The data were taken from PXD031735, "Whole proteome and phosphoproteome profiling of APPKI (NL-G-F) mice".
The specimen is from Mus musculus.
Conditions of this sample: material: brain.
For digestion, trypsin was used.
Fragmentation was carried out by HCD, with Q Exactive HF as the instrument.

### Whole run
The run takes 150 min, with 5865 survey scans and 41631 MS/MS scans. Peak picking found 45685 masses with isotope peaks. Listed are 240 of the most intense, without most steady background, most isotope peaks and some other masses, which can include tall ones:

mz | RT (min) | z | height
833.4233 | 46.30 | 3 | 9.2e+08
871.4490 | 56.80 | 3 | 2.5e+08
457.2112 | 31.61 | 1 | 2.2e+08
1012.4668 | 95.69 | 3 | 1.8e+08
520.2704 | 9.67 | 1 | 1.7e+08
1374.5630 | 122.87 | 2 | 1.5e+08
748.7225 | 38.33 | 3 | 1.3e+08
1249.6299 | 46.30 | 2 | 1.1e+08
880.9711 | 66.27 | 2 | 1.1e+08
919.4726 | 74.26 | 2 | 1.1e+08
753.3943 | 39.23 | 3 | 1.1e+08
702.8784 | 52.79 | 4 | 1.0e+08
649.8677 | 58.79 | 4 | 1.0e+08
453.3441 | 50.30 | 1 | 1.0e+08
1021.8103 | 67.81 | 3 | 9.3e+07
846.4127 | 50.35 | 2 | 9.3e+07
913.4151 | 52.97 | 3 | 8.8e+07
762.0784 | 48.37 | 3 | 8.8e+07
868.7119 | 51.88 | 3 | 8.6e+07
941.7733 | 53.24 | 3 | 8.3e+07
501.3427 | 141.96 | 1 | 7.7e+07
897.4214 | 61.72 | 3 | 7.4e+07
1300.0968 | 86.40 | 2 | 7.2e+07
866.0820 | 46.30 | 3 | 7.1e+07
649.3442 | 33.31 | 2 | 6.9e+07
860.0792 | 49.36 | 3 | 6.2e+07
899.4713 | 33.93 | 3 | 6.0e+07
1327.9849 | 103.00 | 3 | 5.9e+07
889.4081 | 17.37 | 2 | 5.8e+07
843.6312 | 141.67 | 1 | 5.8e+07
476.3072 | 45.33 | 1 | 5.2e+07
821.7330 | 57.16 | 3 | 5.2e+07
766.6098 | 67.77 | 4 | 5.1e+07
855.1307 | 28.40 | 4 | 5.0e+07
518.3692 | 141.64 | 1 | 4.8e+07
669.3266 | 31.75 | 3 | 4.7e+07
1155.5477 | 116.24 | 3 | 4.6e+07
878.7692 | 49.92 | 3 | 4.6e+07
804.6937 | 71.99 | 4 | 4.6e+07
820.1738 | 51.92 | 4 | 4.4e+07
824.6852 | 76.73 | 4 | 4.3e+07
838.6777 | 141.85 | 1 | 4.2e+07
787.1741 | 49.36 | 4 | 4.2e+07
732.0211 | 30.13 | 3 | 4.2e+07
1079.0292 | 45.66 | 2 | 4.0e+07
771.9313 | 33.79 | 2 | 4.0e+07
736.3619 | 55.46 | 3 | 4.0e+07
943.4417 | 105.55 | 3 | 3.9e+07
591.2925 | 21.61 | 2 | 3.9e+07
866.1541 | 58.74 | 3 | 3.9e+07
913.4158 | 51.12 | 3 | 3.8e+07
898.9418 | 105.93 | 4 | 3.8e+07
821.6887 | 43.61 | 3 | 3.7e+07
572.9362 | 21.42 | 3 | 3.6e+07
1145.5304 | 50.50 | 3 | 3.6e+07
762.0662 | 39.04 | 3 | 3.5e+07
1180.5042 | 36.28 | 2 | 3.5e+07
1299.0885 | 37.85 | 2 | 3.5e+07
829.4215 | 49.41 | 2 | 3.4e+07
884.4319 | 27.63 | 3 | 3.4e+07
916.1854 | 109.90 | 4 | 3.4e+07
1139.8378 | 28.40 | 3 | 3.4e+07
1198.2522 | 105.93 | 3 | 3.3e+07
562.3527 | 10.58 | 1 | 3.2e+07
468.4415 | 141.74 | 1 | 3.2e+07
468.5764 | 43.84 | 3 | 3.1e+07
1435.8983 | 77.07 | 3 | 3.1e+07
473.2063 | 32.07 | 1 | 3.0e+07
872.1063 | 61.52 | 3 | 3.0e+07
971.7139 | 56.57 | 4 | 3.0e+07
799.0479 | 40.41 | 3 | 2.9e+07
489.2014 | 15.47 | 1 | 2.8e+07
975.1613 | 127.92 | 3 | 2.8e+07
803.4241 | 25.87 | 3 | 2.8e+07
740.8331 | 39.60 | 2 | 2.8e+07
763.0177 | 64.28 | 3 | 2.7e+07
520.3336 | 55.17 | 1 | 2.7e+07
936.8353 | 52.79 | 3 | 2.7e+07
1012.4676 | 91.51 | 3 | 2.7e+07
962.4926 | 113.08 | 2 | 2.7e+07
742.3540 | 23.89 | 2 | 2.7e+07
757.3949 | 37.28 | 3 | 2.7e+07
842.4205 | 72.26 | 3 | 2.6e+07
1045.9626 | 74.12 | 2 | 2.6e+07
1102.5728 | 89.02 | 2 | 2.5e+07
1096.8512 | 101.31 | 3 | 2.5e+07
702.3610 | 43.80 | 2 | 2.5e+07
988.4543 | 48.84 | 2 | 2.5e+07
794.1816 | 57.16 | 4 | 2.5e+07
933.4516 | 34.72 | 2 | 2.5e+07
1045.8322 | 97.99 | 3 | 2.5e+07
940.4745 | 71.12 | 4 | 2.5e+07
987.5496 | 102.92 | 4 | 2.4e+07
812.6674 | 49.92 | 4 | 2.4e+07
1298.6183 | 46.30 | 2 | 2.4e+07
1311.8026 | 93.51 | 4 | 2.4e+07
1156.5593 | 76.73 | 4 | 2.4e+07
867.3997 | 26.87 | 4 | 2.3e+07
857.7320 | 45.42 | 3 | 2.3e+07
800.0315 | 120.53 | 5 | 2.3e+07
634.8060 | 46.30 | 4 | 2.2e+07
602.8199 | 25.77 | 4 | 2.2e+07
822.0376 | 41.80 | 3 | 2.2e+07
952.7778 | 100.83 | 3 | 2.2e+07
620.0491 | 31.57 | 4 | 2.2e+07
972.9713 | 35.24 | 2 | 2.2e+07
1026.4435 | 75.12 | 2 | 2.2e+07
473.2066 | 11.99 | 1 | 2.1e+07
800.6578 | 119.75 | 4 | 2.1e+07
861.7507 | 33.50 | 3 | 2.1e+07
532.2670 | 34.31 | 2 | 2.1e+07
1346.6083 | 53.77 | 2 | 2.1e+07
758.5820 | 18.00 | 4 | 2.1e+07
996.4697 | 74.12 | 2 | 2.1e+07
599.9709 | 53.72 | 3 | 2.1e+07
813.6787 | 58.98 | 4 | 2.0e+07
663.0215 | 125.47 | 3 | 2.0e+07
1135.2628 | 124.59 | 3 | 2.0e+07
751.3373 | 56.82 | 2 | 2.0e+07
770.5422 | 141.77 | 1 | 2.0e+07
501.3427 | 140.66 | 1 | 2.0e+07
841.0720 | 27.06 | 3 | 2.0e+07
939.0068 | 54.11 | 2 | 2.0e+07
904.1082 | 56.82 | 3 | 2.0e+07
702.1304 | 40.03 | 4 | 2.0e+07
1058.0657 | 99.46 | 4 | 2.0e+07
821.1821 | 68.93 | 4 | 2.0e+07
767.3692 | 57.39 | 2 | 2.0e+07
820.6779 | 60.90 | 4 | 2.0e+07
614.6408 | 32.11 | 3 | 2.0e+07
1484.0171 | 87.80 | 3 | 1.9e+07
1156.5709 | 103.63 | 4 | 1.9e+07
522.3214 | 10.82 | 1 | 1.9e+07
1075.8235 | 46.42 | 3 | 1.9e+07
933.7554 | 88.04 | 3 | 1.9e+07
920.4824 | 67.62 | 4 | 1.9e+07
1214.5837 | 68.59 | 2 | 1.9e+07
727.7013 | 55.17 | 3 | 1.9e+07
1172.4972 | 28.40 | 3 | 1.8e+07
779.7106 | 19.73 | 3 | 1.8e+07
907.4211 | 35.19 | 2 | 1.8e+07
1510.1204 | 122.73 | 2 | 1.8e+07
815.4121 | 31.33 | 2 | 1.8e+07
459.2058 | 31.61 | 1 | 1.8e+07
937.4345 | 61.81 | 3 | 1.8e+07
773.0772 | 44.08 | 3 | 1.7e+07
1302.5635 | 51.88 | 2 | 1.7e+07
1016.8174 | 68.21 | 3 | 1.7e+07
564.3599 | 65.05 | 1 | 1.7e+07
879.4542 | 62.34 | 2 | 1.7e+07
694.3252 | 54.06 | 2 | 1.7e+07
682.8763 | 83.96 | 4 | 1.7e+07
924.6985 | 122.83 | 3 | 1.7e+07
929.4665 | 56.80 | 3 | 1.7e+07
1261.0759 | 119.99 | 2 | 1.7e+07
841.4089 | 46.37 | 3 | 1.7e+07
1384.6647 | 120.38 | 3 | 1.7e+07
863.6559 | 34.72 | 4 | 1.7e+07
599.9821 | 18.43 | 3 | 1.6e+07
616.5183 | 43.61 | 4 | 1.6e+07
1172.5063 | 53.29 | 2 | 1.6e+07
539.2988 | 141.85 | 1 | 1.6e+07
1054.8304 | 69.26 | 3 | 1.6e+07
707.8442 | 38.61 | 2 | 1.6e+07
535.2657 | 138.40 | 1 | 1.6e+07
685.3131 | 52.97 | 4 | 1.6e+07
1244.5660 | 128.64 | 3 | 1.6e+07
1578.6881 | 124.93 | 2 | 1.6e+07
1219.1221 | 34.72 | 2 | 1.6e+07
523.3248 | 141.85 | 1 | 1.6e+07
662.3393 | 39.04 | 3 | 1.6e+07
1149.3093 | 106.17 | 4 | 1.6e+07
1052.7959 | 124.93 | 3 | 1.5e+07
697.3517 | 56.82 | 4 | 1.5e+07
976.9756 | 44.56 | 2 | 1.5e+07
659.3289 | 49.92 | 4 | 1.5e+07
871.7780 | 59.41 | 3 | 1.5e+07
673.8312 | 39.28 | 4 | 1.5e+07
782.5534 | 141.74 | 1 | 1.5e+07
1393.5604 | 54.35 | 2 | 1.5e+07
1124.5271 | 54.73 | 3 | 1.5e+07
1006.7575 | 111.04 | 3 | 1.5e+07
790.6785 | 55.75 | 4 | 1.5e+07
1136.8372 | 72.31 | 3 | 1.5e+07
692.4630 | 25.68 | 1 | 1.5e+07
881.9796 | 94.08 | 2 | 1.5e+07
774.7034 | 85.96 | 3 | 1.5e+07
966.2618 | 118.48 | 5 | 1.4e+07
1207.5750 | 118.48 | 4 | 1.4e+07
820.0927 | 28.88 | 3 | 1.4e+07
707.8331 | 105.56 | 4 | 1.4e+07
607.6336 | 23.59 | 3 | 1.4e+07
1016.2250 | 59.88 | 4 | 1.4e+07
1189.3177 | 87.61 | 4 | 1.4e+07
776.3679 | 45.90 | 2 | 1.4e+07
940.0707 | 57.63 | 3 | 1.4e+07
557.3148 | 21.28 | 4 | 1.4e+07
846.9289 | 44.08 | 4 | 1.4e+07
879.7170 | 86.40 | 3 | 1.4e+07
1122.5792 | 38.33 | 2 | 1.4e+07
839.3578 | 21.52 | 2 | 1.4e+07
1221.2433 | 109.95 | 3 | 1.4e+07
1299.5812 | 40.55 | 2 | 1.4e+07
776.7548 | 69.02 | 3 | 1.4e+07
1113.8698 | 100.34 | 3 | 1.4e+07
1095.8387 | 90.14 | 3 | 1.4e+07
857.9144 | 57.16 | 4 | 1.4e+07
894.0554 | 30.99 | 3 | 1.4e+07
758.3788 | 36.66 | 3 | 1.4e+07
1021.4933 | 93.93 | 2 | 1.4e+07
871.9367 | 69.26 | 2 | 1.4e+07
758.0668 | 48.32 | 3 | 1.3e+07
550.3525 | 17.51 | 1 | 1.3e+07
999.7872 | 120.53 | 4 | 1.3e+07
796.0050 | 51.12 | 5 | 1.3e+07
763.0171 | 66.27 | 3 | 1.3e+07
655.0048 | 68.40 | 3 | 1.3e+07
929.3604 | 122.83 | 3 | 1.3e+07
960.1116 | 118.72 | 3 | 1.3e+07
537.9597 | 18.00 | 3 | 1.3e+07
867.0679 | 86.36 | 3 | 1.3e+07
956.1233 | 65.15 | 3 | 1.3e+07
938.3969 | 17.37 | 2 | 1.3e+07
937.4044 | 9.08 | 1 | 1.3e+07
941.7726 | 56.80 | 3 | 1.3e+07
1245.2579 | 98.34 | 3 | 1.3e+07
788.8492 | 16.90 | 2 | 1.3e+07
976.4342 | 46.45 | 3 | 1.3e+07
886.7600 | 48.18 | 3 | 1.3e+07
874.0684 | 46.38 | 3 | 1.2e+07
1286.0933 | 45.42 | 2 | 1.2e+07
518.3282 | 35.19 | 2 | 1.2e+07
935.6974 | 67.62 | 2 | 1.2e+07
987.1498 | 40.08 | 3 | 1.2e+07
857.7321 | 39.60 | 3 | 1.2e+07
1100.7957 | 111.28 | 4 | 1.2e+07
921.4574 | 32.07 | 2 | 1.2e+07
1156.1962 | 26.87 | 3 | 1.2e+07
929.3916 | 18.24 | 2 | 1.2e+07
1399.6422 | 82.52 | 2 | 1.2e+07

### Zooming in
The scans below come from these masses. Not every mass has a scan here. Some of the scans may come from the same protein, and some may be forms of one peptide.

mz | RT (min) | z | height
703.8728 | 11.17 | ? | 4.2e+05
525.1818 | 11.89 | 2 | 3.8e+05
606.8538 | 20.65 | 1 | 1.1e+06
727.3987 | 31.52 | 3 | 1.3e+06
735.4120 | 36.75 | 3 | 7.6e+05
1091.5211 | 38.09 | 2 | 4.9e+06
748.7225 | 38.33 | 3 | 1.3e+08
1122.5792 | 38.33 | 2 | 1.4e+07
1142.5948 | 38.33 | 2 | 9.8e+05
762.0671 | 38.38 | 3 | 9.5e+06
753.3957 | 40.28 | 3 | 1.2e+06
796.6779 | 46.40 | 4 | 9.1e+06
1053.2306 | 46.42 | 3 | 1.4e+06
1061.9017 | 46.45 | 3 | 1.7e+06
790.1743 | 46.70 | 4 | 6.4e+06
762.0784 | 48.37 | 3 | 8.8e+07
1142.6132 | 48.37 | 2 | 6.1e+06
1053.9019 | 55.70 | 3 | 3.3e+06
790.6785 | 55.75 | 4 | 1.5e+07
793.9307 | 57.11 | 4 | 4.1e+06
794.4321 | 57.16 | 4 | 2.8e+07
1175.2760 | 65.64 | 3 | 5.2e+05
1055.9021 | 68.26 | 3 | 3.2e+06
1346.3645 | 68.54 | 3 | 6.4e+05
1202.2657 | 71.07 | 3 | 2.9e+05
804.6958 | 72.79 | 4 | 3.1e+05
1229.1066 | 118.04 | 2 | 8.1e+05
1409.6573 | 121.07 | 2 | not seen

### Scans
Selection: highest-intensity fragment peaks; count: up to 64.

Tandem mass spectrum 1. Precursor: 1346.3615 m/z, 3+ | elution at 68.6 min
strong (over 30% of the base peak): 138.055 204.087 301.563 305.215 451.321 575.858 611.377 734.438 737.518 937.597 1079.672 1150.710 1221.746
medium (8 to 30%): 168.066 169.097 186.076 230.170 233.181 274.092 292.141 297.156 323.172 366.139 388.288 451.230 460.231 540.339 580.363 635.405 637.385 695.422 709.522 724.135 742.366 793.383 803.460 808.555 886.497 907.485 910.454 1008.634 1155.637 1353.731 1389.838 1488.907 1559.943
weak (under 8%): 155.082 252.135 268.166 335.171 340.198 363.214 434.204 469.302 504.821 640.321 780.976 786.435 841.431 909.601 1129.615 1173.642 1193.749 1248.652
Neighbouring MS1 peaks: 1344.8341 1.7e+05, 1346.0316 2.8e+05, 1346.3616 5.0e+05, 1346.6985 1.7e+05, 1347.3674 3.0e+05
Sequences that fit:
* [+304.2071]-K[+304.2071]AEAAAAPAVAPGPAQPGHVS[+79.9663]PTPATTS[+79.9663]PGEK[+304.2071] via the M+1 peak [0.60]
* [+304.2071]-K[+304.2071]AEAAAAPAVAPGPAQPGHVSPT[+79.9663]PATTS[+79.9663]PGEK[+304.2071] via the M+1 peak [0.30]
Fragment ions (best match): 451.321 y1 | 580.363 y2 | 637.385 y3 | 734.438 y4 | 737.518 b1 | 808.555 b2 | 937.597 b3 | 469.302 b3^2 | 1008.634 b4 | 504.821 b4^2 | 1079.672 b5 | 540.339 b5^2 | 1150.710 b6 | 575.858 b6^2 | 1221.746 b7 | 611.377 b7^2 | 1389.838 b9 | 695.422 b9^2 | 1488.907 b10 | 1559.943 b11 | 803.460 y5-H3PO4 | 1173.642 y9-H3PO4 | 709.522 a1 | 909.601 a3 | 1193.749 a7 | 155.082 internal PG | 169.097 internal AP | 252.135 internal PGP | 268.166 internal PAV | 292.141 internal PGH | 297.156 internal PAQ | 323.172 internal APGP | 451.230 internal PGPAQ | 305.215 whole tag

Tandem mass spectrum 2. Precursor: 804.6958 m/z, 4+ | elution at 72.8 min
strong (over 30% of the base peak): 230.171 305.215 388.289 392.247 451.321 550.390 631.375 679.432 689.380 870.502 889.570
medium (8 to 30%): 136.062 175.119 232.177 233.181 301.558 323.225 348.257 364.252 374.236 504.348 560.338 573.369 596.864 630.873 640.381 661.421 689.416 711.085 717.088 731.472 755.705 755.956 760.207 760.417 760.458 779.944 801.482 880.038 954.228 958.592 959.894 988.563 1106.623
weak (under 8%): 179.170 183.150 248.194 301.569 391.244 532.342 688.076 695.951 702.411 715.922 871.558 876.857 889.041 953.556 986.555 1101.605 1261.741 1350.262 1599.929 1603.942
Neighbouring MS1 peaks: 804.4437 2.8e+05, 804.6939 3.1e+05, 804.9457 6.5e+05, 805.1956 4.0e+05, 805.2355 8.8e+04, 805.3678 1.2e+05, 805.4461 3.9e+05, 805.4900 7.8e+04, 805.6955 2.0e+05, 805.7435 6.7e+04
Sequences that fit:
* [+304.2071]-SPAEAK[+304.2071]S[+79.9663]PAEAK[+304.2071]S[+79.9663]PIEVK[+304.2071] [0.99]
Fragment ions: 451.321 y1 | 550.390 y2 | 679.432 y3 | 889.570 y5 | 392.247 b1 | 560.338 b3 | 689.380 b4 | 760.417 b5 | 596.864 b6^2 | 661.421 y3-H2O | 871.558 y5-H2O | 958.592 y6-H3PO4 | 695.951 y7-H3PO4^2 | 731.472 y8-H3PO4^2 | 880.038 y11-H3PO4^2 | 1261.741 b7-H3PO4 | 631.375 b7-H3PO4^2 | 779.944 b10-H3PO4^2 | 364.252 a1 | 532.342 a3 | 504.348 internal AK[+304.2071] | 801.482 internal PAEAK[+304.2071] | 305.215 whole tag

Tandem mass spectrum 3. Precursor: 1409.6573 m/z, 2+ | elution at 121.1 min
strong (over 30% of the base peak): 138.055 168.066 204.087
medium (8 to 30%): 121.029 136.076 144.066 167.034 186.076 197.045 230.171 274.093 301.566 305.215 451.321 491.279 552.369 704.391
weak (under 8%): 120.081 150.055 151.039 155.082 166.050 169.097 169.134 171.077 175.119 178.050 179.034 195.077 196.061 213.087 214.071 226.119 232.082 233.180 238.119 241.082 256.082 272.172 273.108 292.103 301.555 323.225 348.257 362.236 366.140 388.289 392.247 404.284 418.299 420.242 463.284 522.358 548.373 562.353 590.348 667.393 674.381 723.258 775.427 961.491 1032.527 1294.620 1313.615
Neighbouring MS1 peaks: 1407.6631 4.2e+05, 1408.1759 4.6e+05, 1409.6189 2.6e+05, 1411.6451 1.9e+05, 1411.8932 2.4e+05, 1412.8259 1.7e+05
Sequences that fit:
* [+304.2071]-GEVNAADAFDIGS[+79.9663]FDEEDTK[+304.2071] [0.99]
Fragment ions: 451.321 y1 | 552.369 y2 | 667.393 y3 | 362.236 b1 | 491.279 b2 | 590.348 b3 | 704.391 b4 | 775.427 b5 | 961.491 b7 | 1032.527 b8 | 1294.620 b10 | 1313.615 y9-H3PO4 | 463.284 a2 | 562.353 a3 | 120.081 imm. F | 305.215 whole tag

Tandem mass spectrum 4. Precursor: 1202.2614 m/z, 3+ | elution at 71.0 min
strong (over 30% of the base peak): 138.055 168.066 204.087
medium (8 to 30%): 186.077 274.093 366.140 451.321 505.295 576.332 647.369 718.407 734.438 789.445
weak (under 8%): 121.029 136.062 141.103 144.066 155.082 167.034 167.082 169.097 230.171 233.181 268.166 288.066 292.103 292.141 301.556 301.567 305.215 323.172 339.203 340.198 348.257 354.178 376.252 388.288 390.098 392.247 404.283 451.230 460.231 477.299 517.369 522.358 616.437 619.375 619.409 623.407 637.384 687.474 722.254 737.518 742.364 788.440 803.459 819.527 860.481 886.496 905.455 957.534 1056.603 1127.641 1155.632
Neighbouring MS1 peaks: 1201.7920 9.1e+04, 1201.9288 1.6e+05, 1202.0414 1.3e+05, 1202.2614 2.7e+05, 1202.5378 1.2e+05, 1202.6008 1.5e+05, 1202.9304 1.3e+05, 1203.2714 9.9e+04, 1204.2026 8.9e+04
Sequences that fit:
* [+304.2071]-AEAAAAPAVAPGPAQPGHVS[+79.9663]PTPATTS[+79.9663]PGEK[+304.2071] via the M+1 peak [0.35]
* [+304.2071]-AEAAAAPAVAPGPAQPGHVSPT[+79.9663]PATTS[+79.9663]PGEK[+304.2071] via the M+1 peak [0.20]
* [+304.2071]-AEAAAAPAVAPGPAQ[+0.9840]PGHVS[+79.9663]PTPATTS[+79.9663]PGEK[+304.2071] [0.10]
* [+304.2071]-AEAAAAPAVAPGPAQPGHVSPTPATT[+79.9663]S[+79.9663]PGEK[+304.2071] via the M+1 peak [0.05]
Fragment ions (best match): 451.321 y1 | 637.384 y3 | 734.438 y4 | 376.252 b1 | 505.295 b2 | 576.332 b3 | 647.369 b4 | 718.407 b5 | 789.445 b6 | 886.496 b7 | 957.534 b8 | 1056.603 b9 | 1127.641 b10 | 619.375 y3-H2O | 803.459 y5-H3PO4 | 348.257 a1 | 477.299 a2 | 268.166 internal PAV | 292.141 internal PGH | 323.172 internal APGP | 339.203 internal APAV | 354.178 internal GPAQ | 451.230 internal PGPAQ | 305.215 whole tag

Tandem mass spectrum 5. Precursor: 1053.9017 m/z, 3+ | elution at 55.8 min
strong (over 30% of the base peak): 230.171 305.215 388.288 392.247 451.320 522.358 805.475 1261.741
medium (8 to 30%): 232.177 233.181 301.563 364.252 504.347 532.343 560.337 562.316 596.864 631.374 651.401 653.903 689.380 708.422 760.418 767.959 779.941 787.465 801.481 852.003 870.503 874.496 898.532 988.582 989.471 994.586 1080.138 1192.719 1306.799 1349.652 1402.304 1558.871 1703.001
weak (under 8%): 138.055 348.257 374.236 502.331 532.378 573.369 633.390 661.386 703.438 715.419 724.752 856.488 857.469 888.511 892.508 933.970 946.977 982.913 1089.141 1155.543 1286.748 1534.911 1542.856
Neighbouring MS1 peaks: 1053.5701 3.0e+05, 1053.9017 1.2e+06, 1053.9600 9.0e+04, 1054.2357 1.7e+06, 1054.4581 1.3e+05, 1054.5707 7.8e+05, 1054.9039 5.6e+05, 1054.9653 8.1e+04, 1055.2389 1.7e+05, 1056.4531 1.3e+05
Sequences that fit:
* [+304.2071]-SPAEAK[+304.2071]S[+79.9663]PAEVK[+304.2071]S[+79.9663]PGEAK[+304.2071] [0.99]
Fragment ions: 451.320 y1 | 522.358 y2 | 651.401 y3 | 708.422 y4 | 805.475 y5 | 392.247 b1 | 560.337 b3 | 689.380 b4 | 760.418 b5 | 1192.719 b6 | 596.864 b6^2 | 504.347 y2-H2O | 633.390 y3-H2O | 787.465 y5-H2O | 874.496 y6-H3PO4 | 1306.799 y7-H3PO4 | 653.903 y7-H3PO4^2 | 703.438 y8-H3PO4^2 | 1534.911 y9-H3PO4 | 767.959 y9-H3PO4^2 | 1703.001 y11-H3PO4 | 852.003 y11-H3PO4^2 | 1261.741 b7-H3PO4 | 631.374 b7-H3PO4^2 | 715.419 b9-H3PO4^2 | 1558.871 b10-H3PO4 | 779.941 b10-H3PO4^2 | 364.252 a1 | 532.343 a3 | 661.386 a4 | 532.378 internal VK[+304.2071] | 801.481 internal PAEAK[+304.2071] | 305.215 whole tag

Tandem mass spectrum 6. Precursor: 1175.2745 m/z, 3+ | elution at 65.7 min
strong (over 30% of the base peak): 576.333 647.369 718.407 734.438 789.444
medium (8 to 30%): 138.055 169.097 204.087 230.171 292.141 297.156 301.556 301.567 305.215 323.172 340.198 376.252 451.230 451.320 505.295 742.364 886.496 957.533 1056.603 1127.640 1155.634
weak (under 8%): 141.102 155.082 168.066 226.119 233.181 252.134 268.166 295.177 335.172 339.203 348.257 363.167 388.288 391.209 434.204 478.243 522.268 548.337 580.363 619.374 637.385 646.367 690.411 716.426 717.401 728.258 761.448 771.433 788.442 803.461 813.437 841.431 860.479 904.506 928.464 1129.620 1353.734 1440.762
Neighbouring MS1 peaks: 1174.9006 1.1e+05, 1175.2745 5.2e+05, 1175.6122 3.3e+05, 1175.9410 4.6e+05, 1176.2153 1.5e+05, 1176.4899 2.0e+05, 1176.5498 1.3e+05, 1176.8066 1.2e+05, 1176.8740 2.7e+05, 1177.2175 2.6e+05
Sequences that fit:
* [+304.2071]-AEAAAAPAVAPGPAQPGHVSPTPATTS[+79.9663]PGEK[+304.2071] [0.90]
Fragment ions: 451.320 y1 | 580.363 y2 | 637.385 y3 | 734.438 y4 | 376.252 b1 | 505.295 b2 | 576.333 b3 | 647.369 b4 | 718.407 b5 | 789.444 b6 | 886.496 b7 | 957.533 b8 | 1056.603 b9 | 1127.640 b10 | 619.374 y3-H2O | 716.426 y4-H2O | 803.461 y5-H3PO4 | 904.506 y6-H3PO4 | 771.433 b6-H2O | 348.257 a1 | 548.337 a3 | 690.411 a5 | 761.448 a6 | 141.102 internal AP-CO | 155.082 internal PG | 169.097 internal AP | 226.119 internal QP | 252.134 internal PGP | 268.166 internal PAV | 292.141 internal PGH | 297.156 internal PAQ | 323.172 internal APGP | 339.203 internal APAV | 391.209 internal PGHV | 451.230 internal PGPAQ | 478.243 internal PGHVS | 305.215 whole tag

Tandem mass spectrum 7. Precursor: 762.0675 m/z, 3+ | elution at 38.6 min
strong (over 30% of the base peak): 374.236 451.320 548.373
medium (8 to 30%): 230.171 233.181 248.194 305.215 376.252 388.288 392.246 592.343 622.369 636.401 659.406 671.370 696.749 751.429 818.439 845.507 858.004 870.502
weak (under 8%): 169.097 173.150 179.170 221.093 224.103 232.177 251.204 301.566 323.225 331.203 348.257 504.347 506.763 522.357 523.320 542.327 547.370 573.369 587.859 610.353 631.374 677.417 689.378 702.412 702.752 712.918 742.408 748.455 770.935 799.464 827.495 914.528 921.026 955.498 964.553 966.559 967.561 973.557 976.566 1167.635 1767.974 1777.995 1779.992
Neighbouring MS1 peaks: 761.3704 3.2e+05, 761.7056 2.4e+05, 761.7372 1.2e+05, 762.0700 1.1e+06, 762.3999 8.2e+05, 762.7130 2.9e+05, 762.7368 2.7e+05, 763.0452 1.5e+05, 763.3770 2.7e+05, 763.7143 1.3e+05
Sequences that fit:
* [+304.2071]-S[+79.9663]PAEAK[+304.2071]S[+79.9663]PAEPK[+304.2071] [0.99]
Fragment ions: 451.320 y1 | 548.373 y2 | 677.417 y3 | 748.455 y4 | 845.507 y5 | 659.406 y3-H2O | 827.495 y5-H2O | 914.528 y6-H3PO4 | 858.004 y11-H3PO4^2 | 542.327 b3-H3PO4 | 671.370 b4-H3PO4 | 742.408 b5-H3PO4 | 587.859 b6-H3PO4^2 | 305.215 whole tag

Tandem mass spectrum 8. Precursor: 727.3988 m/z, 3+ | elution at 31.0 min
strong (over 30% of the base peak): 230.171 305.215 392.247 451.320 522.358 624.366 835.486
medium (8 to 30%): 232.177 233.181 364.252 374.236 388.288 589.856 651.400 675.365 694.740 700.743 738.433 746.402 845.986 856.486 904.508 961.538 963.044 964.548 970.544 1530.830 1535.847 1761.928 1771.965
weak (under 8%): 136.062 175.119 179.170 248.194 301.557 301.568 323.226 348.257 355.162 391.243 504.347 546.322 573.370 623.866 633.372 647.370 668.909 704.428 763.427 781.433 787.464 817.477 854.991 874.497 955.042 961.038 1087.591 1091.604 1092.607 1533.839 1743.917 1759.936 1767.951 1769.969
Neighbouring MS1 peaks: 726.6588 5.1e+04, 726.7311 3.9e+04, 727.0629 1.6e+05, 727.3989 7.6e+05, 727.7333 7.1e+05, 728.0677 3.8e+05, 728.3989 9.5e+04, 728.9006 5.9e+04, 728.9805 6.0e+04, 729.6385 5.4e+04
Sequences that fit:
* [+304.2071]-SPGEAK[+304.2071]S[+79.9663]PSEAK[+304.2071] [0.99]
Fragment ions: 451.320 y1 | 522.358 y2 | 651.400 y3 | 738.433 y4 | 835.486 y5 | 392.247 b1 | 546.322 b3 | 675.365 b4 | 746.402 b5 | 589.856 b6^2 | 504.347 y2-H2O | 817.477 y5-H2O | 904.508 y6-H3PO4 | 668.909 y7-H3PO4^2 | 704.428 y8-H3PO4^2 | 845.986 y11-H3PO4^2 | 624.366 b7-H3PO4^2 | 364.252 a1 | 647.370 a4 | 694.740 precursor-H3PO4^3 | 355.162 internal PGEA | 787.464 internal PGEAK[+304.2071] | 305.215 whole tag

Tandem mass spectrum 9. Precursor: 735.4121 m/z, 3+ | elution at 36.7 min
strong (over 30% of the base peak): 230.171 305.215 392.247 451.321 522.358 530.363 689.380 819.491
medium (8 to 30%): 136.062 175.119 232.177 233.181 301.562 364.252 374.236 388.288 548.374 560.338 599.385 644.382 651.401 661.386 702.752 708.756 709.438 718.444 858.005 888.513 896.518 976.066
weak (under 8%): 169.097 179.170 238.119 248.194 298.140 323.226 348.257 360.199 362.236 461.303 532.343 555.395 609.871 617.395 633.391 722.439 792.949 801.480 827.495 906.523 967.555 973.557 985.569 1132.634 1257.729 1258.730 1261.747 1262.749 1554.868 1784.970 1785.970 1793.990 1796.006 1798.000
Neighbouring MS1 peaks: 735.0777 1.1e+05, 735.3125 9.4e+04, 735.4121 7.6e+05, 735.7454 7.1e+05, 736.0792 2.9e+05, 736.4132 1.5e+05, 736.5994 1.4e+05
Sequences that fit:
* [+304.2071]-SPAEPK[+304.2071]S[+79.9663]PAEAK[+304.2071] [0.99]
Fragment ions: 451.321 y1 | 522.358 y2 | 651.401 y3 | 722.439 y4 | 819.491 y5 | 392.247 b1 | 560.338 b3 | 689.380 b4 | 609.871 b6^2 | 633.391 y3-H2O | 801.480 y5-H2O | 888.513 y6-H3PO4 | 709.438 y8-H3PO4^2 | 858.005 y11-H3PO4^2 | 644.382 b7-H3PO4^2 | 792.949 b10-H3PO4^2 | 364.252 a1 | 461.303 a2 | 532.343 a3 | 661.386 a4 | 702.752 precursor-H3PO4^3 | 169.097 internal PA | 298.140 internal PAE | 530.363 internal PK[+304.2071] | 827.495 internal PAEPK[+304.2071] | 305.215 whole tag

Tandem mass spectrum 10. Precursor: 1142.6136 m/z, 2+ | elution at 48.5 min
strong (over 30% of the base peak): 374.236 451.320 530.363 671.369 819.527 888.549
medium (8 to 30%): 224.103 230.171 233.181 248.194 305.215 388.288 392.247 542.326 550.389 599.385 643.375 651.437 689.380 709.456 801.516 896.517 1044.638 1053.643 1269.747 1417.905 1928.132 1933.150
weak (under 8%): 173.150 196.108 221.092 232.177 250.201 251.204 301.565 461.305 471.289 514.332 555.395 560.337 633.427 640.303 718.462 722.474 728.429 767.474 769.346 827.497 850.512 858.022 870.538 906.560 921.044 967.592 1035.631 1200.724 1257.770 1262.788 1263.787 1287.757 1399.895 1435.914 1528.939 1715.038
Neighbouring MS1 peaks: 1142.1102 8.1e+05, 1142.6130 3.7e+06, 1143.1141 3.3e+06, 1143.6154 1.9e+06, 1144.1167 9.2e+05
Sequences that fit:
* [+304.2071]-S[+79.9663]PAEPK[+304.2071]S[+79.9663]PATVK[+304.2071] [0.99]
Fragment ions: 451.320 y1 | 550.389 y2 | 651.437 y3 | 722.474 y4 | 819.527 y5 | 640.303 b3 | 769.346 b4 | 633.427 y3-H2O | 801.516 y5-H2O | 888.549 y6-H3PO4 | 1417.905 y8-H3PO4 | 709.456 y8-H3PO4^2 | 1715.038 y11-H3PO4 | 858.022 y11-H3PO4^2 | 471.289 b2-H3PO4 | 542.326 b3-H3PO4 | 671.369 b4-H3PO4 | 1200.724 b6-H3PO4 | 530.363 internal PK[+304.2071] | 827.497 internal PAEPK[+304.2071] | 305.215 whole tag

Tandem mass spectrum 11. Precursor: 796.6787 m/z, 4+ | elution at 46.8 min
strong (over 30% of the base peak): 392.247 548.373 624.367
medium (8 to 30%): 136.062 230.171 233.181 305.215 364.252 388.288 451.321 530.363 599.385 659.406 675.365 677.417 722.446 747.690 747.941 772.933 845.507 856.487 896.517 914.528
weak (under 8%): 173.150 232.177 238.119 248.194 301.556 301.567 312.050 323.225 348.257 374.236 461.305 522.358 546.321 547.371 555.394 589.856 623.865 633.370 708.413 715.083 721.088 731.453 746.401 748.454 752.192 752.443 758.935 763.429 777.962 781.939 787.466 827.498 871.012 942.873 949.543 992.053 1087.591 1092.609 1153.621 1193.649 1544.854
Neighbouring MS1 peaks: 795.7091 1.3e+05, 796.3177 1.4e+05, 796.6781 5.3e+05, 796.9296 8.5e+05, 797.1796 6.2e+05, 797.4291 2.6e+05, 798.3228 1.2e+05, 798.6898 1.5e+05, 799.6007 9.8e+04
Sequences that fit:
* [+304.2071]-SPGEAK[+304.2071]S[+79.9663]PAEPK[+304.2071]S[+79.9663]PAEPK[+304.2071] [0.99]
Fragment ions: 451.321 y1 | 548.373 y2 | 677.417 y3 | 748.454 y4 | 845.507 y5 | 392.247 b1 | 546.321 b3 | 675.365 b4 | 746.401 b5 | 589.856 b6^2 | 530.363 y2-H2O | 659.406 y3-H2O | 827.498 y5-H2O | 914.528 y6-H3PO4 | 722.446 y8-H3PO4^2 | 871.012 y11-H3PO4^2 | 624.367 b7-H3PO4^2 | 708.413 b9-H3PO4^2 | 1544.854 b10-H3PO4 | 772.933 b10-H3PO4^2 | 364.252 a1 | 461.305 a2 | 787.466 internal PGEAK[+304.2071] | 305.215 whole tag

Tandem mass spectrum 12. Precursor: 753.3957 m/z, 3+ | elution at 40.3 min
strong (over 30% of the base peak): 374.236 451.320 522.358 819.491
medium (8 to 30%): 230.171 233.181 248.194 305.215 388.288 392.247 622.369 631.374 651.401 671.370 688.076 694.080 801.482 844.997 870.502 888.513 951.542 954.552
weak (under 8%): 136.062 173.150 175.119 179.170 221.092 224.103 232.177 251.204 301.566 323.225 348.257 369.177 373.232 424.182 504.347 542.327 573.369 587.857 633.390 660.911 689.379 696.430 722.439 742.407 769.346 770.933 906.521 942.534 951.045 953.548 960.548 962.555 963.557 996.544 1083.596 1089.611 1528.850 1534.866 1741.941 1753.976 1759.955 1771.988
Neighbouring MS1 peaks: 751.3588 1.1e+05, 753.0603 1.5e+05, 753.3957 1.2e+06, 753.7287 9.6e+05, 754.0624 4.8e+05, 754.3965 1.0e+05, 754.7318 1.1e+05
Sequences that fit:
* [+304.2071]-S[+79.9663]PAEAK[+304.2071]S[+79.9663]PAEAK[+304.2071] [0.99]
Fragment ions: 451.320 y1 | 522.358 y2 | 651.401 y3 | 722.439 y4 | 819.491 y5 | 769.346 b4 | 504.347 y2-H2O | 633.390 y3-H2O | 801.482 y5-H2O | 888.513 y6-H3PO4 | 660.911 y7-H3PO4^2 | 696.430 y8-H3PO4^2 | 844.997 y11-H3PO4^2 | 542.327 b3-H3PO4 | 671.370 b4-H3PO4 | 742.407 b5-H3PO4 | 587.857 b6-H3PO4^2 | 369.177 internal PAEA | 305.215 whole tag

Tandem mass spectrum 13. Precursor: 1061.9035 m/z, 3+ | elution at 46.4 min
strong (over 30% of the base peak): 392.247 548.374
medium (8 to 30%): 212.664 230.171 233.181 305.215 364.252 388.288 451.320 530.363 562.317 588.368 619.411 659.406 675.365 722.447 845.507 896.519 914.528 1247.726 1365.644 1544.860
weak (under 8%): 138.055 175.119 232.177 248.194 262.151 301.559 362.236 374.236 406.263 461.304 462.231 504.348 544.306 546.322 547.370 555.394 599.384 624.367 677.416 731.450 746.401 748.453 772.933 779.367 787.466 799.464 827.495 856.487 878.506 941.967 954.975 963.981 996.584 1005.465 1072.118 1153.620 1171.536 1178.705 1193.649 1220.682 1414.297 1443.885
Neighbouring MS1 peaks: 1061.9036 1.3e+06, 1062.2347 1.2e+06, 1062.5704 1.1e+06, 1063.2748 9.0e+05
Same neutral mass as scan 11, in a different charge state and at about the same time. Recurring here: scan 11's b3, b4, b5, y1, y2, y3, y4 and y5.
Sequences that fit:
* [+304.2071]-SPGEAK[+304.2071]S[+79.9663]PAEPK[+304.2071]S[+79.9663]PAEPK[+304.2071] [0.99]
Fragment ions: 451.320 y1 | 548.374 y2 | 677.416 y3 | 748.453 y4 | 845.507 y5 | 392.247 b1 | 546.322 b3 | 675.365 b4 | 746.401 b5 | 1178.705 b6 | 530.363 y2-H2O | 659.406 y3-H2O | 827.495 y5-H2O | 914.528 y6-H3PO4 | 1443.885 y8-H3PO4 | 722.447 y8-H3PO4^2 | 1247.726 b7-H3PO4 | 624.367 b7-H3PO4^2 | 1544.860 b10-H3PO4 | 772.933 b10-H3PO4^2 | 364.252 a1 | 461.304 a2 | 504.348 internal AK[+304.2071] | 787.466 internal PGEAK[+304.2071] | 305.215 whole tag

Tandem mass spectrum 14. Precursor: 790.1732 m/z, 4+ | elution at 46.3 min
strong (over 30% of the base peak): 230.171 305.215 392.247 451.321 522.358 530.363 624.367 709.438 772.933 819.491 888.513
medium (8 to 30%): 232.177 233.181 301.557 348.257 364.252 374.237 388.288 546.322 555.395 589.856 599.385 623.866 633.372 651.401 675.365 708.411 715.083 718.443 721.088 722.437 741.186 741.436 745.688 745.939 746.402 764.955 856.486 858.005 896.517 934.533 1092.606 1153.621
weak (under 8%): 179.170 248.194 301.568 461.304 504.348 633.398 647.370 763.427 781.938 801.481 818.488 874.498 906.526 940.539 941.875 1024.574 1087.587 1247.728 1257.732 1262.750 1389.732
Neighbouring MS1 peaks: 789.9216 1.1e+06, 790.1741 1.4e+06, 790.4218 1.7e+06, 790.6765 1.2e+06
Compared with scan 9, the neutral mass is about 953.45 Da heavier. The peaks in common include that scan's b1, y1, y2, y3, y4 and y5.
Sequences that fit:
* [+304.2071]-SPGEAK[+304.2071]S[+79.9663]PAEPK[+304.2071]S[+79.9663]PAEAK[+304.2071] [0.99]
Fragment ions: 451.321 y1 | 522.358 y2 | 651.401 y3 | 722.437 y4 | 819.491 y5 | 392.247 b1 | 546.322 b3 | 675.365 b4 | 746.402 b5 | 589.856 b6^2 | 504.348 y2-H2O | 801.481 y5-H2O | 888.513 y6-H3PO4 | 709.438 y8-H3PO4^2 | 858.005 y11-H3PO4^2 | 1247.728 b7-H3PO4 | 624.367 b7-H3PO4^2 | 708.411 b9-H3PO4^2 | 772.933 b10-H3PO4^2 | 364.252 a1 | 461.304 a2 | 647.370 a4 | 530.363 internal PK[+304.2071] | 305.215 whole tag

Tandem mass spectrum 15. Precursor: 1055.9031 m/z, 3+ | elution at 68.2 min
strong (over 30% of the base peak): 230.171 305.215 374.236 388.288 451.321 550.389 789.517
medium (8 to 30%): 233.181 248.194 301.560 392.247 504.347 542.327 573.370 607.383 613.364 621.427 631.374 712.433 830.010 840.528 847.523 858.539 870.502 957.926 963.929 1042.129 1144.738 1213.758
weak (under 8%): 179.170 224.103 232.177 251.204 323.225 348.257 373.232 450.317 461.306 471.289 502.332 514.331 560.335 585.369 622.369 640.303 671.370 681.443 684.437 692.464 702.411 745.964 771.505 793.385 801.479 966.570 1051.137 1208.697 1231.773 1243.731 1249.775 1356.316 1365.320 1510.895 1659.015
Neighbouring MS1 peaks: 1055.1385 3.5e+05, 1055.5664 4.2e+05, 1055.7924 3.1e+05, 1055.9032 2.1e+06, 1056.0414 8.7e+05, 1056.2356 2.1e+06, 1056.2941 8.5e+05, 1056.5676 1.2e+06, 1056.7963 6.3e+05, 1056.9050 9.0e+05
Sequences that fit:
* [+304.2071]-S[+79.9663]PAAVK[+304.2071]S[+79.9663]PAEAK[+304.2071]S[+79.9663]PAAVK[+304.2071] [0.90]
Fragment ions: 451.321 y1 | 550.389 y2 | 621.427 y3 | 692.464 y4 | 789.517 y5 | 640.303 b3 | 858.539 y6-H3PO4 | 681.443 y8-H3PO4^2 | 745.964 y9-H3PO4^2 | 1659.015 y11-H3PO4 | 830.010 y11-H3PO4^2 | 471.289 b2-H3PO4 | 542.327 b3-H3PO4 | 613.364 b4-H3PO4 | 712.433 b5-H3PO4 | 1144.738 b6-H3PO4 | 771.505 internal PAAVK[+304.2071] | 801.479 internal PAEAK[+304.2071] | 305.215 whole tag

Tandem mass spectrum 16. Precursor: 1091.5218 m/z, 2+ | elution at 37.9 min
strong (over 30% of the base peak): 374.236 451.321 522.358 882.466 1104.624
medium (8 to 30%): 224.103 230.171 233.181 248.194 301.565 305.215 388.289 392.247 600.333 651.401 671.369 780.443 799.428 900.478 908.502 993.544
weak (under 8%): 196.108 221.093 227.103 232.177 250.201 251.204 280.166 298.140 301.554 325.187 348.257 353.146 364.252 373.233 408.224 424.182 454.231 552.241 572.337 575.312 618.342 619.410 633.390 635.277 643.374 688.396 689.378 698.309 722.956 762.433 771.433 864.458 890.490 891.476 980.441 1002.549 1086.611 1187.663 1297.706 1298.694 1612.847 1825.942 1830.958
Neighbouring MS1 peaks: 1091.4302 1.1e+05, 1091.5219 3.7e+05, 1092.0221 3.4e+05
Sequences that fit:
* [+304.2071]-S[+79.9663]PEAQT[+79.9663]PVQEEAK[+304.2071] [0.99]
Fragment ions: 451.321 y1 | 522.358 y2 | 651.401 y3 | 780.443 y4 | 908.502 y5 | 1104.624 y7 | 698.309 b3 | 633.390 y3-H2O | 762.433 y4-H2O | 890.490 y5-H2O | 891.476 y5-NH3 | 1086.611 y7-H2O | 1187.663 y8-H3PO4 | 1612.847 y12-H3PO4 | 600.333 b3-H3PO4 | 671.369 b4-H3PO4 | 799.428 b5-H3PO4 | 980.441 b6-H3PO4 | 298.140 internal PEA | 325.187 internal PVQ | 454.231 internal PVQE | 305.215 whole tag

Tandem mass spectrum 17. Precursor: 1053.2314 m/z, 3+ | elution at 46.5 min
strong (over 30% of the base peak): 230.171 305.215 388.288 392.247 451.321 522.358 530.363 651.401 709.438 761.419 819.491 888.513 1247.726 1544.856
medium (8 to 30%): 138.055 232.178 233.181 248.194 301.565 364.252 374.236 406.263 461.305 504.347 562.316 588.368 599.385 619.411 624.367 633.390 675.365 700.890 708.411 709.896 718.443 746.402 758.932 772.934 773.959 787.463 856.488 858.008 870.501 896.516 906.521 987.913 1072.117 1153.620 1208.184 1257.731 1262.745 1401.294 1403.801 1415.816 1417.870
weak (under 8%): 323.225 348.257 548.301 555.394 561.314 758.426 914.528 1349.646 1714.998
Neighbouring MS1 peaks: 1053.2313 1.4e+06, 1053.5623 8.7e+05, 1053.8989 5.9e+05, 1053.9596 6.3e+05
The same neutral mass as scan 14, at another charge and at about the same time. Recurring here: scan 14's b1, b4, b5, y1, y2, y3 and y5.
Sequences that fit:
* [+304.2071]-SPGEAK[+304.2071]S[+79.9663]PAEPK[+304.2071]S[+79.9663]PAEAK[+304.2071] [0.99]
Fragment ions: 451.321 y1 | 522.358 y2 | 651.401 y3 | 819.491 y5 | 709.896 y7^2 | 758.426 y8^2 | 392.247 b1 | 675.365 b4 | 746.402 b5 | 504.347 y2-H2O | 633.390 y3-H2O | 888.513 y6-H3PO4 | 700.890 y7-H2O^2 | 1417.870 y8-H3PO4 | 709.438 y8-H3PO4^2 | 773.959 y9-H3PO4^2 | 1714.998 y11-H3PO4 | 858.008 y11-H3PO4^2 | 1247.726 b7-H3PO4 | 624.367 b7-H3PO4^2 | 1415.816 b9-H3PO4 | 708.411 b9-H3PO4^2 | 1544.856 b10-H3PO4 | 772.934 b10-H3PO4^2 | 364.252 a1 | 461.305 a2 | 530.363 internal PK[+304.2071] | 787.463 internal PGEAK[+304.2071] | 305.215 whole tag | 758.932 y8^2 M+1

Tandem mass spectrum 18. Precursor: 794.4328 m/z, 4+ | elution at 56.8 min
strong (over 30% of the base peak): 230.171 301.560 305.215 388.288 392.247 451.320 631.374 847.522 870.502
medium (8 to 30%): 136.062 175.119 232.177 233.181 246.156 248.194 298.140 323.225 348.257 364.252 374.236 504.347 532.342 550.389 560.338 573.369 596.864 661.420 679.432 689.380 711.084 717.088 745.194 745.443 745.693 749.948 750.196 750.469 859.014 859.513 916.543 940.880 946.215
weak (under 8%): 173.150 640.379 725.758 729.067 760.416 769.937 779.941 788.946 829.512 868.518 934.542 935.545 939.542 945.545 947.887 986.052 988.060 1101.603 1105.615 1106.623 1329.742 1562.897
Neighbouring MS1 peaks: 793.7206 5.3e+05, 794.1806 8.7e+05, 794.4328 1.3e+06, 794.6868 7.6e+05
Sequences that fit:
* [+304.2071]-SPAEAK[+304.2071]S[+79.9663]PAEAK[+304.2071]S[+79.9663]PAEVK[+304.2071] via the M+1 peak [0.99]
Fragment ions: 451.320 y1 | 550.389 y2 | 679.432 y3 | 750.469 y4 | 847.522 y5 | 392.247 b1 | 560.338 b3 | 689.380 b4 | 760.416 b5 | 596.864 b6^2 | 661.420 y3-H2O | 829.512 y5-H2O | 916.543 y6-H3PO4 | 859.014 y11-H3PO4^2 | 631.374 b7-H3PO4^2 | 779.941 b10-H3PO4^2 | 364.252 a1 | 532.342 a3 | 298.140 internal PAE | 504.347 internal AK[+304.2071] | 305.215 whole tag | 859.513 y11-H3PO4^2 M+1

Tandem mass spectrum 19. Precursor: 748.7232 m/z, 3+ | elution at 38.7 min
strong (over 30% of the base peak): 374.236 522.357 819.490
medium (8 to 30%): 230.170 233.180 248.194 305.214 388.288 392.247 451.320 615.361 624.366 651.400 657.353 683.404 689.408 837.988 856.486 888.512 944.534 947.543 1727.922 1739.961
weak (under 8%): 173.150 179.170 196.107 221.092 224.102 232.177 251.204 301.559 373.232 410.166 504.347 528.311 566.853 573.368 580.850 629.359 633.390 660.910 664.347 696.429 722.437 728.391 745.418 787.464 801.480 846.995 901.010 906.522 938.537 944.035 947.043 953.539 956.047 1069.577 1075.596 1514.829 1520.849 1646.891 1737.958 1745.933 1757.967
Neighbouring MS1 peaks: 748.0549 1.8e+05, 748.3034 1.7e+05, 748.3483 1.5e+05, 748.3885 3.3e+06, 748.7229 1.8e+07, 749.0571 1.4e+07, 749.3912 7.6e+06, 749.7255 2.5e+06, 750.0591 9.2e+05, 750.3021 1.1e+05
Sequences that fit:
* [+304.2071]-S[+79.9663]PGEAK[+304.2071]S[+79.9663]PAEAK[+304.2071] [0.99]
Fragment ions: 451.320 y1 | 522.357 y2 | 651.400 y3 | 722.437 y4 | 819.490 y5 | 745.418 y8^2 | 504.347 y2-H2O | 633.390 y3-H2O | 801.480 y5-H2O | 888.512 y6-H3PO4 | 660.910 y7-H3PO4^2 | 696.429 y8-H3PO4^2 | 837.988 y11-H3PO4^2 | 528.311 b3-H3PO4 | 657.353 b4-H3PO4 | 728.391 b5-H3PO4 | 580.850 b6-H3PO4^2 | 664.347 b7-H3PO4^2 | 787.464 internal PGEAK[+304.2071] | 305.214 whole tag

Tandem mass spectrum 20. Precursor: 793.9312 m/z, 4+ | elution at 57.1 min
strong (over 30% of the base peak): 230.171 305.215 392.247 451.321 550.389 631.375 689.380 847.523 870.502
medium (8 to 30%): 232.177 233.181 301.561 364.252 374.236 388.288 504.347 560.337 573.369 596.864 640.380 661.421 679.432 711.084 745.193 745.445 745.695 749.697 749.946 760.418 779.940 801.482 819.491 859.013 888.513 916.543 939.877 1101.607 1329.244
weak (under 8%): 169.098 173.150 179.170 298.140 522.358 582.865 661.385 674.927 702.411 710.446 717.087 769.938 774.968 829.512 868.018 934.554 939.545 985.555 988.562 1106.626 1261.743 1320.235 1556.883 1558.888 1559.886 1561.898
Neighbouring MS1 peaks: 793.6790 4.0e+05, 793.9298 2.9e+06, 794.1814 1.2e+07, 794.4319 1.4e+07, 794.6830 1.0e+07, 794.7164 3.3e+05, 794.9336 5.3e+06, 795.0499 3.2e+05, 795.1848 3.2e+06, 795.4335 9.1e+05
Sequences that fit:
* [+304.2071]-SPAEAK[+304.2071]S[+79.9663]PAEPK[+304.2071]S[+79.9663]PATVK[+304.2071] via the M+1 peak [0.65]
* [+304.2071]-SPAEAK[+304.2071]S[+79.9663]PAEPK[+304.2071]SPAT[+79.9663]VK[+304.2071] via the M+1 peak [0.10]
Fragment ions (best match): 451.321 y1 | 550.389 y2 | 392.247 b1 | 560.337 b3 | 689.380 b4 | 760.418 b5 | 596.864 b6^2 | 1261.743 b7-H3PO4 | 631.375 b7-H3PO4^2 | 1558.888 b10-H3PO4 | 779.940 b10-H3PO4^2 | 364.252 a1 | 661.385 a4 | 298.140 internal PAE | 801.482 internal PAEAK[+304.2071] | 305.215 whole tag | 1559.886 b10-H3PO4 M+1

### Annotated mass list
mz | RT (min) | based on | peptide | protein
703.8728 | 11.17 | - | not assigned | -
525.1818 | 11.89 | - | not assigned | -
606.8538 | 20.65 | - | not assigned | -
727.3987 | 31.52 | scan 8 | [+304.2071]-SPGEAK[+304.2071]S[+79.9663]PSEAK[+304.2071] | Nefh
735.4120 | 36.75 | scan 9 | [+304.2071]-SPAEPK[+304.2071]S[+79.9663]PAEAK[+304.2071] | Nefh
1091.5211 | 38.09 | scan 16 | [+304.2071]-S[+79.9663]PEAQT[+79.9663]PVQEEAK[+304.2071] | Nefh
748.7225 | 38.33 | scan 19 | [+304.2071]-S[+79.9663]PGEAK[+304.2071]S[+79.9663]PAEAK[+304.2071] | Nefh
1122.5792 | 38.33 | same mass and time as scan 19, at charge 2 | [+304.2071]-S[+79.9663]PGEAK[+304.2071]S[+79.9663]PAEAK[+304.2071] | Nefh
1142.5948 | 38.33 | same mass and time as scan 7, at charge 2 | [+304.2071]-S[+79.9663]PAEAK[+304.2071]S[+79.9663]PAEPK[+304.2071] | Nefh
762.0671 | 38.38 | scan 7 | [+304.2071]-S[+79.9663]PAEAK[+304.2071]S[+79.9663]PAEPK[+304.2071] | Nefh
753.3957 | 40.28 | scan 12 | [+304.2071]-S[+79.9663]PAEAK[+304.2071]S[+79.9663]PAEAK[+304.2071] | Nefh
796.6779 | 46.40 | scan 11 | [+304.2071]-SPGEAK[+304.2071]S[+79.9663]PAEPK[+304.2071]S[+79.9663]PAEPK[+304.2071] | Nefh
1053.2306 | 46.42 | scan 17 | [+304.2071]-SPGEAK[+304.2071]S[+79.9663]PAEPK[+304.2071]S[+79.9663]PAEAK[+304.2071] | Nefh
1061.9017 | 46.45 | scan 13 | [+304.2071]-SPGEAK[+304.2071]S[+79.9663]PAEPK[+304.2071]S[+79.9663]PAEPK[+304.2071] | Nefh
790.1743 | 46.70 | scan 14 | [+304.2071]-SPGEAK[+304.2071]S[+79.9663]PAEPK[+304.2071]S[+79.9663]PAEAK[+304.2071] | Nefh
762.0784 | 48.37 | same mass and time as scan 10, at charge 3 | [+304.2071]-S[+79.9663]PAEPK[+304.2071]S[+79.9663]PATVK[+304.2071] | Nefh
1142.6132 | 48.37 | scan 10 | [+304.2071]-S[+79.9663]PAEPK[+304.2071]S[+79.9663]PATVK[+304.2071] | Nefh
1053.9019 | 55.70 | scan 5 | [+304.2071]-SPAEAK[+304.2071]S[+79.9663]PAEVK[+304.2071]S[+79.9663]PGEAK[+304.2071] | Nefh
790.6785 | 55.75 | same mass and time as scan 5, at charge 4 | [+304.2071]-SPAEAK[+304.2071]S[+79.9663]PAEVK[+304.2071]S[+79.9663]PGEAK[+304.2071] | Nefh
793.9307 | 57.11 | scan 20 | [+304.2071]-SPAEAK[+304.2071]S[+79.9663]PAEPK[+304.2071]S[+79.9663]PATVK[+304.2071] via the M+1 peak (uncertain) | Nefh, if the peptide is right
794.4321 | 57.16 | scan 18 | [+304.2071]-SPAEAK[+304.2071]S[+79.9663]PAEAK[+304.2071]S[+79.9663]PAEVK[+304.2071] via the M+1 peak | Nefh
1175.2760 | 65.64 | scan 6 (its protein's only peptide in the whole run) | [+304.2071]-AEAAAAPAVAPGPAQPGHVSPTPATTS[+79.9663]PGEK[+304.2071] | Numbl (rests on one peptide)
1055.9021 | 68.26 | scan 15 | [+304.2071]-S[+79.9663]PAAVK[+304.2071]S[+79.9663]PAEAK[+304.2071]S[+79.9663]PAAVK[+304.2071] | Nefh
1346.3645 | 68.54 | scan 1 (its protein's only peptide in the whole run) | [+304.2071]-K[+304.2071]AEAAAAPAVAPGPAQPGHVS[+79.9663]PTPATTS[+79.9663]PGEK[+304.2071] via the M+1 peak (site uncertain) | Numbl (rests on one peptide)
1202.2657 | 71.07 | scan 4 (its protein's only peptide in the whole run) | [+304.2071]-AEAAAAPAVAPGPAQPGHVS[+79.9663]PTPATTS[+79.9663]PGEK[+304.2071] via the M+1 peak (only a guess) | Numbl, if the peptide is right (rests on one peptide)
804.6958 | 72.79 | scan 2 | [+304.2071]-SPAEAK[+304.2071]S[+79.9663]PAEAK[+304.2071]S[+79.9663]PIEVK[+304.2071] | Nefh
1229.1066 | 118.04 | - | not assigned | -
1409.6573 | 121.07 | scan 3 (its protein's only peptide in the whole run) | [+304.2071]-GEVNAADAFDIGS[+79.9663]FDEEDTK[+304.2071] | Grk2 (or a close relative) (rests on one peptide)

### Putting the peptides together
- Scans 1 and 6: 2 peptides of Numb-like protein (Numbl, O08919). These scans cover residues 243-274 of its 604 residues. Scan 4 may belong here too.
- Scans 2, 5, 7, 8, 9, 10, 11, 12, 13, 14, 15, 16, 17, 18 and 19: 13 peptides of Neurofilament heavy polypeptide (Nefh, P19246). These scans cover residues 529-540, 553-612, 661-696, 721-738, 751-768 and 834-846 of its 1090 residues. Scan 20 may belong here too.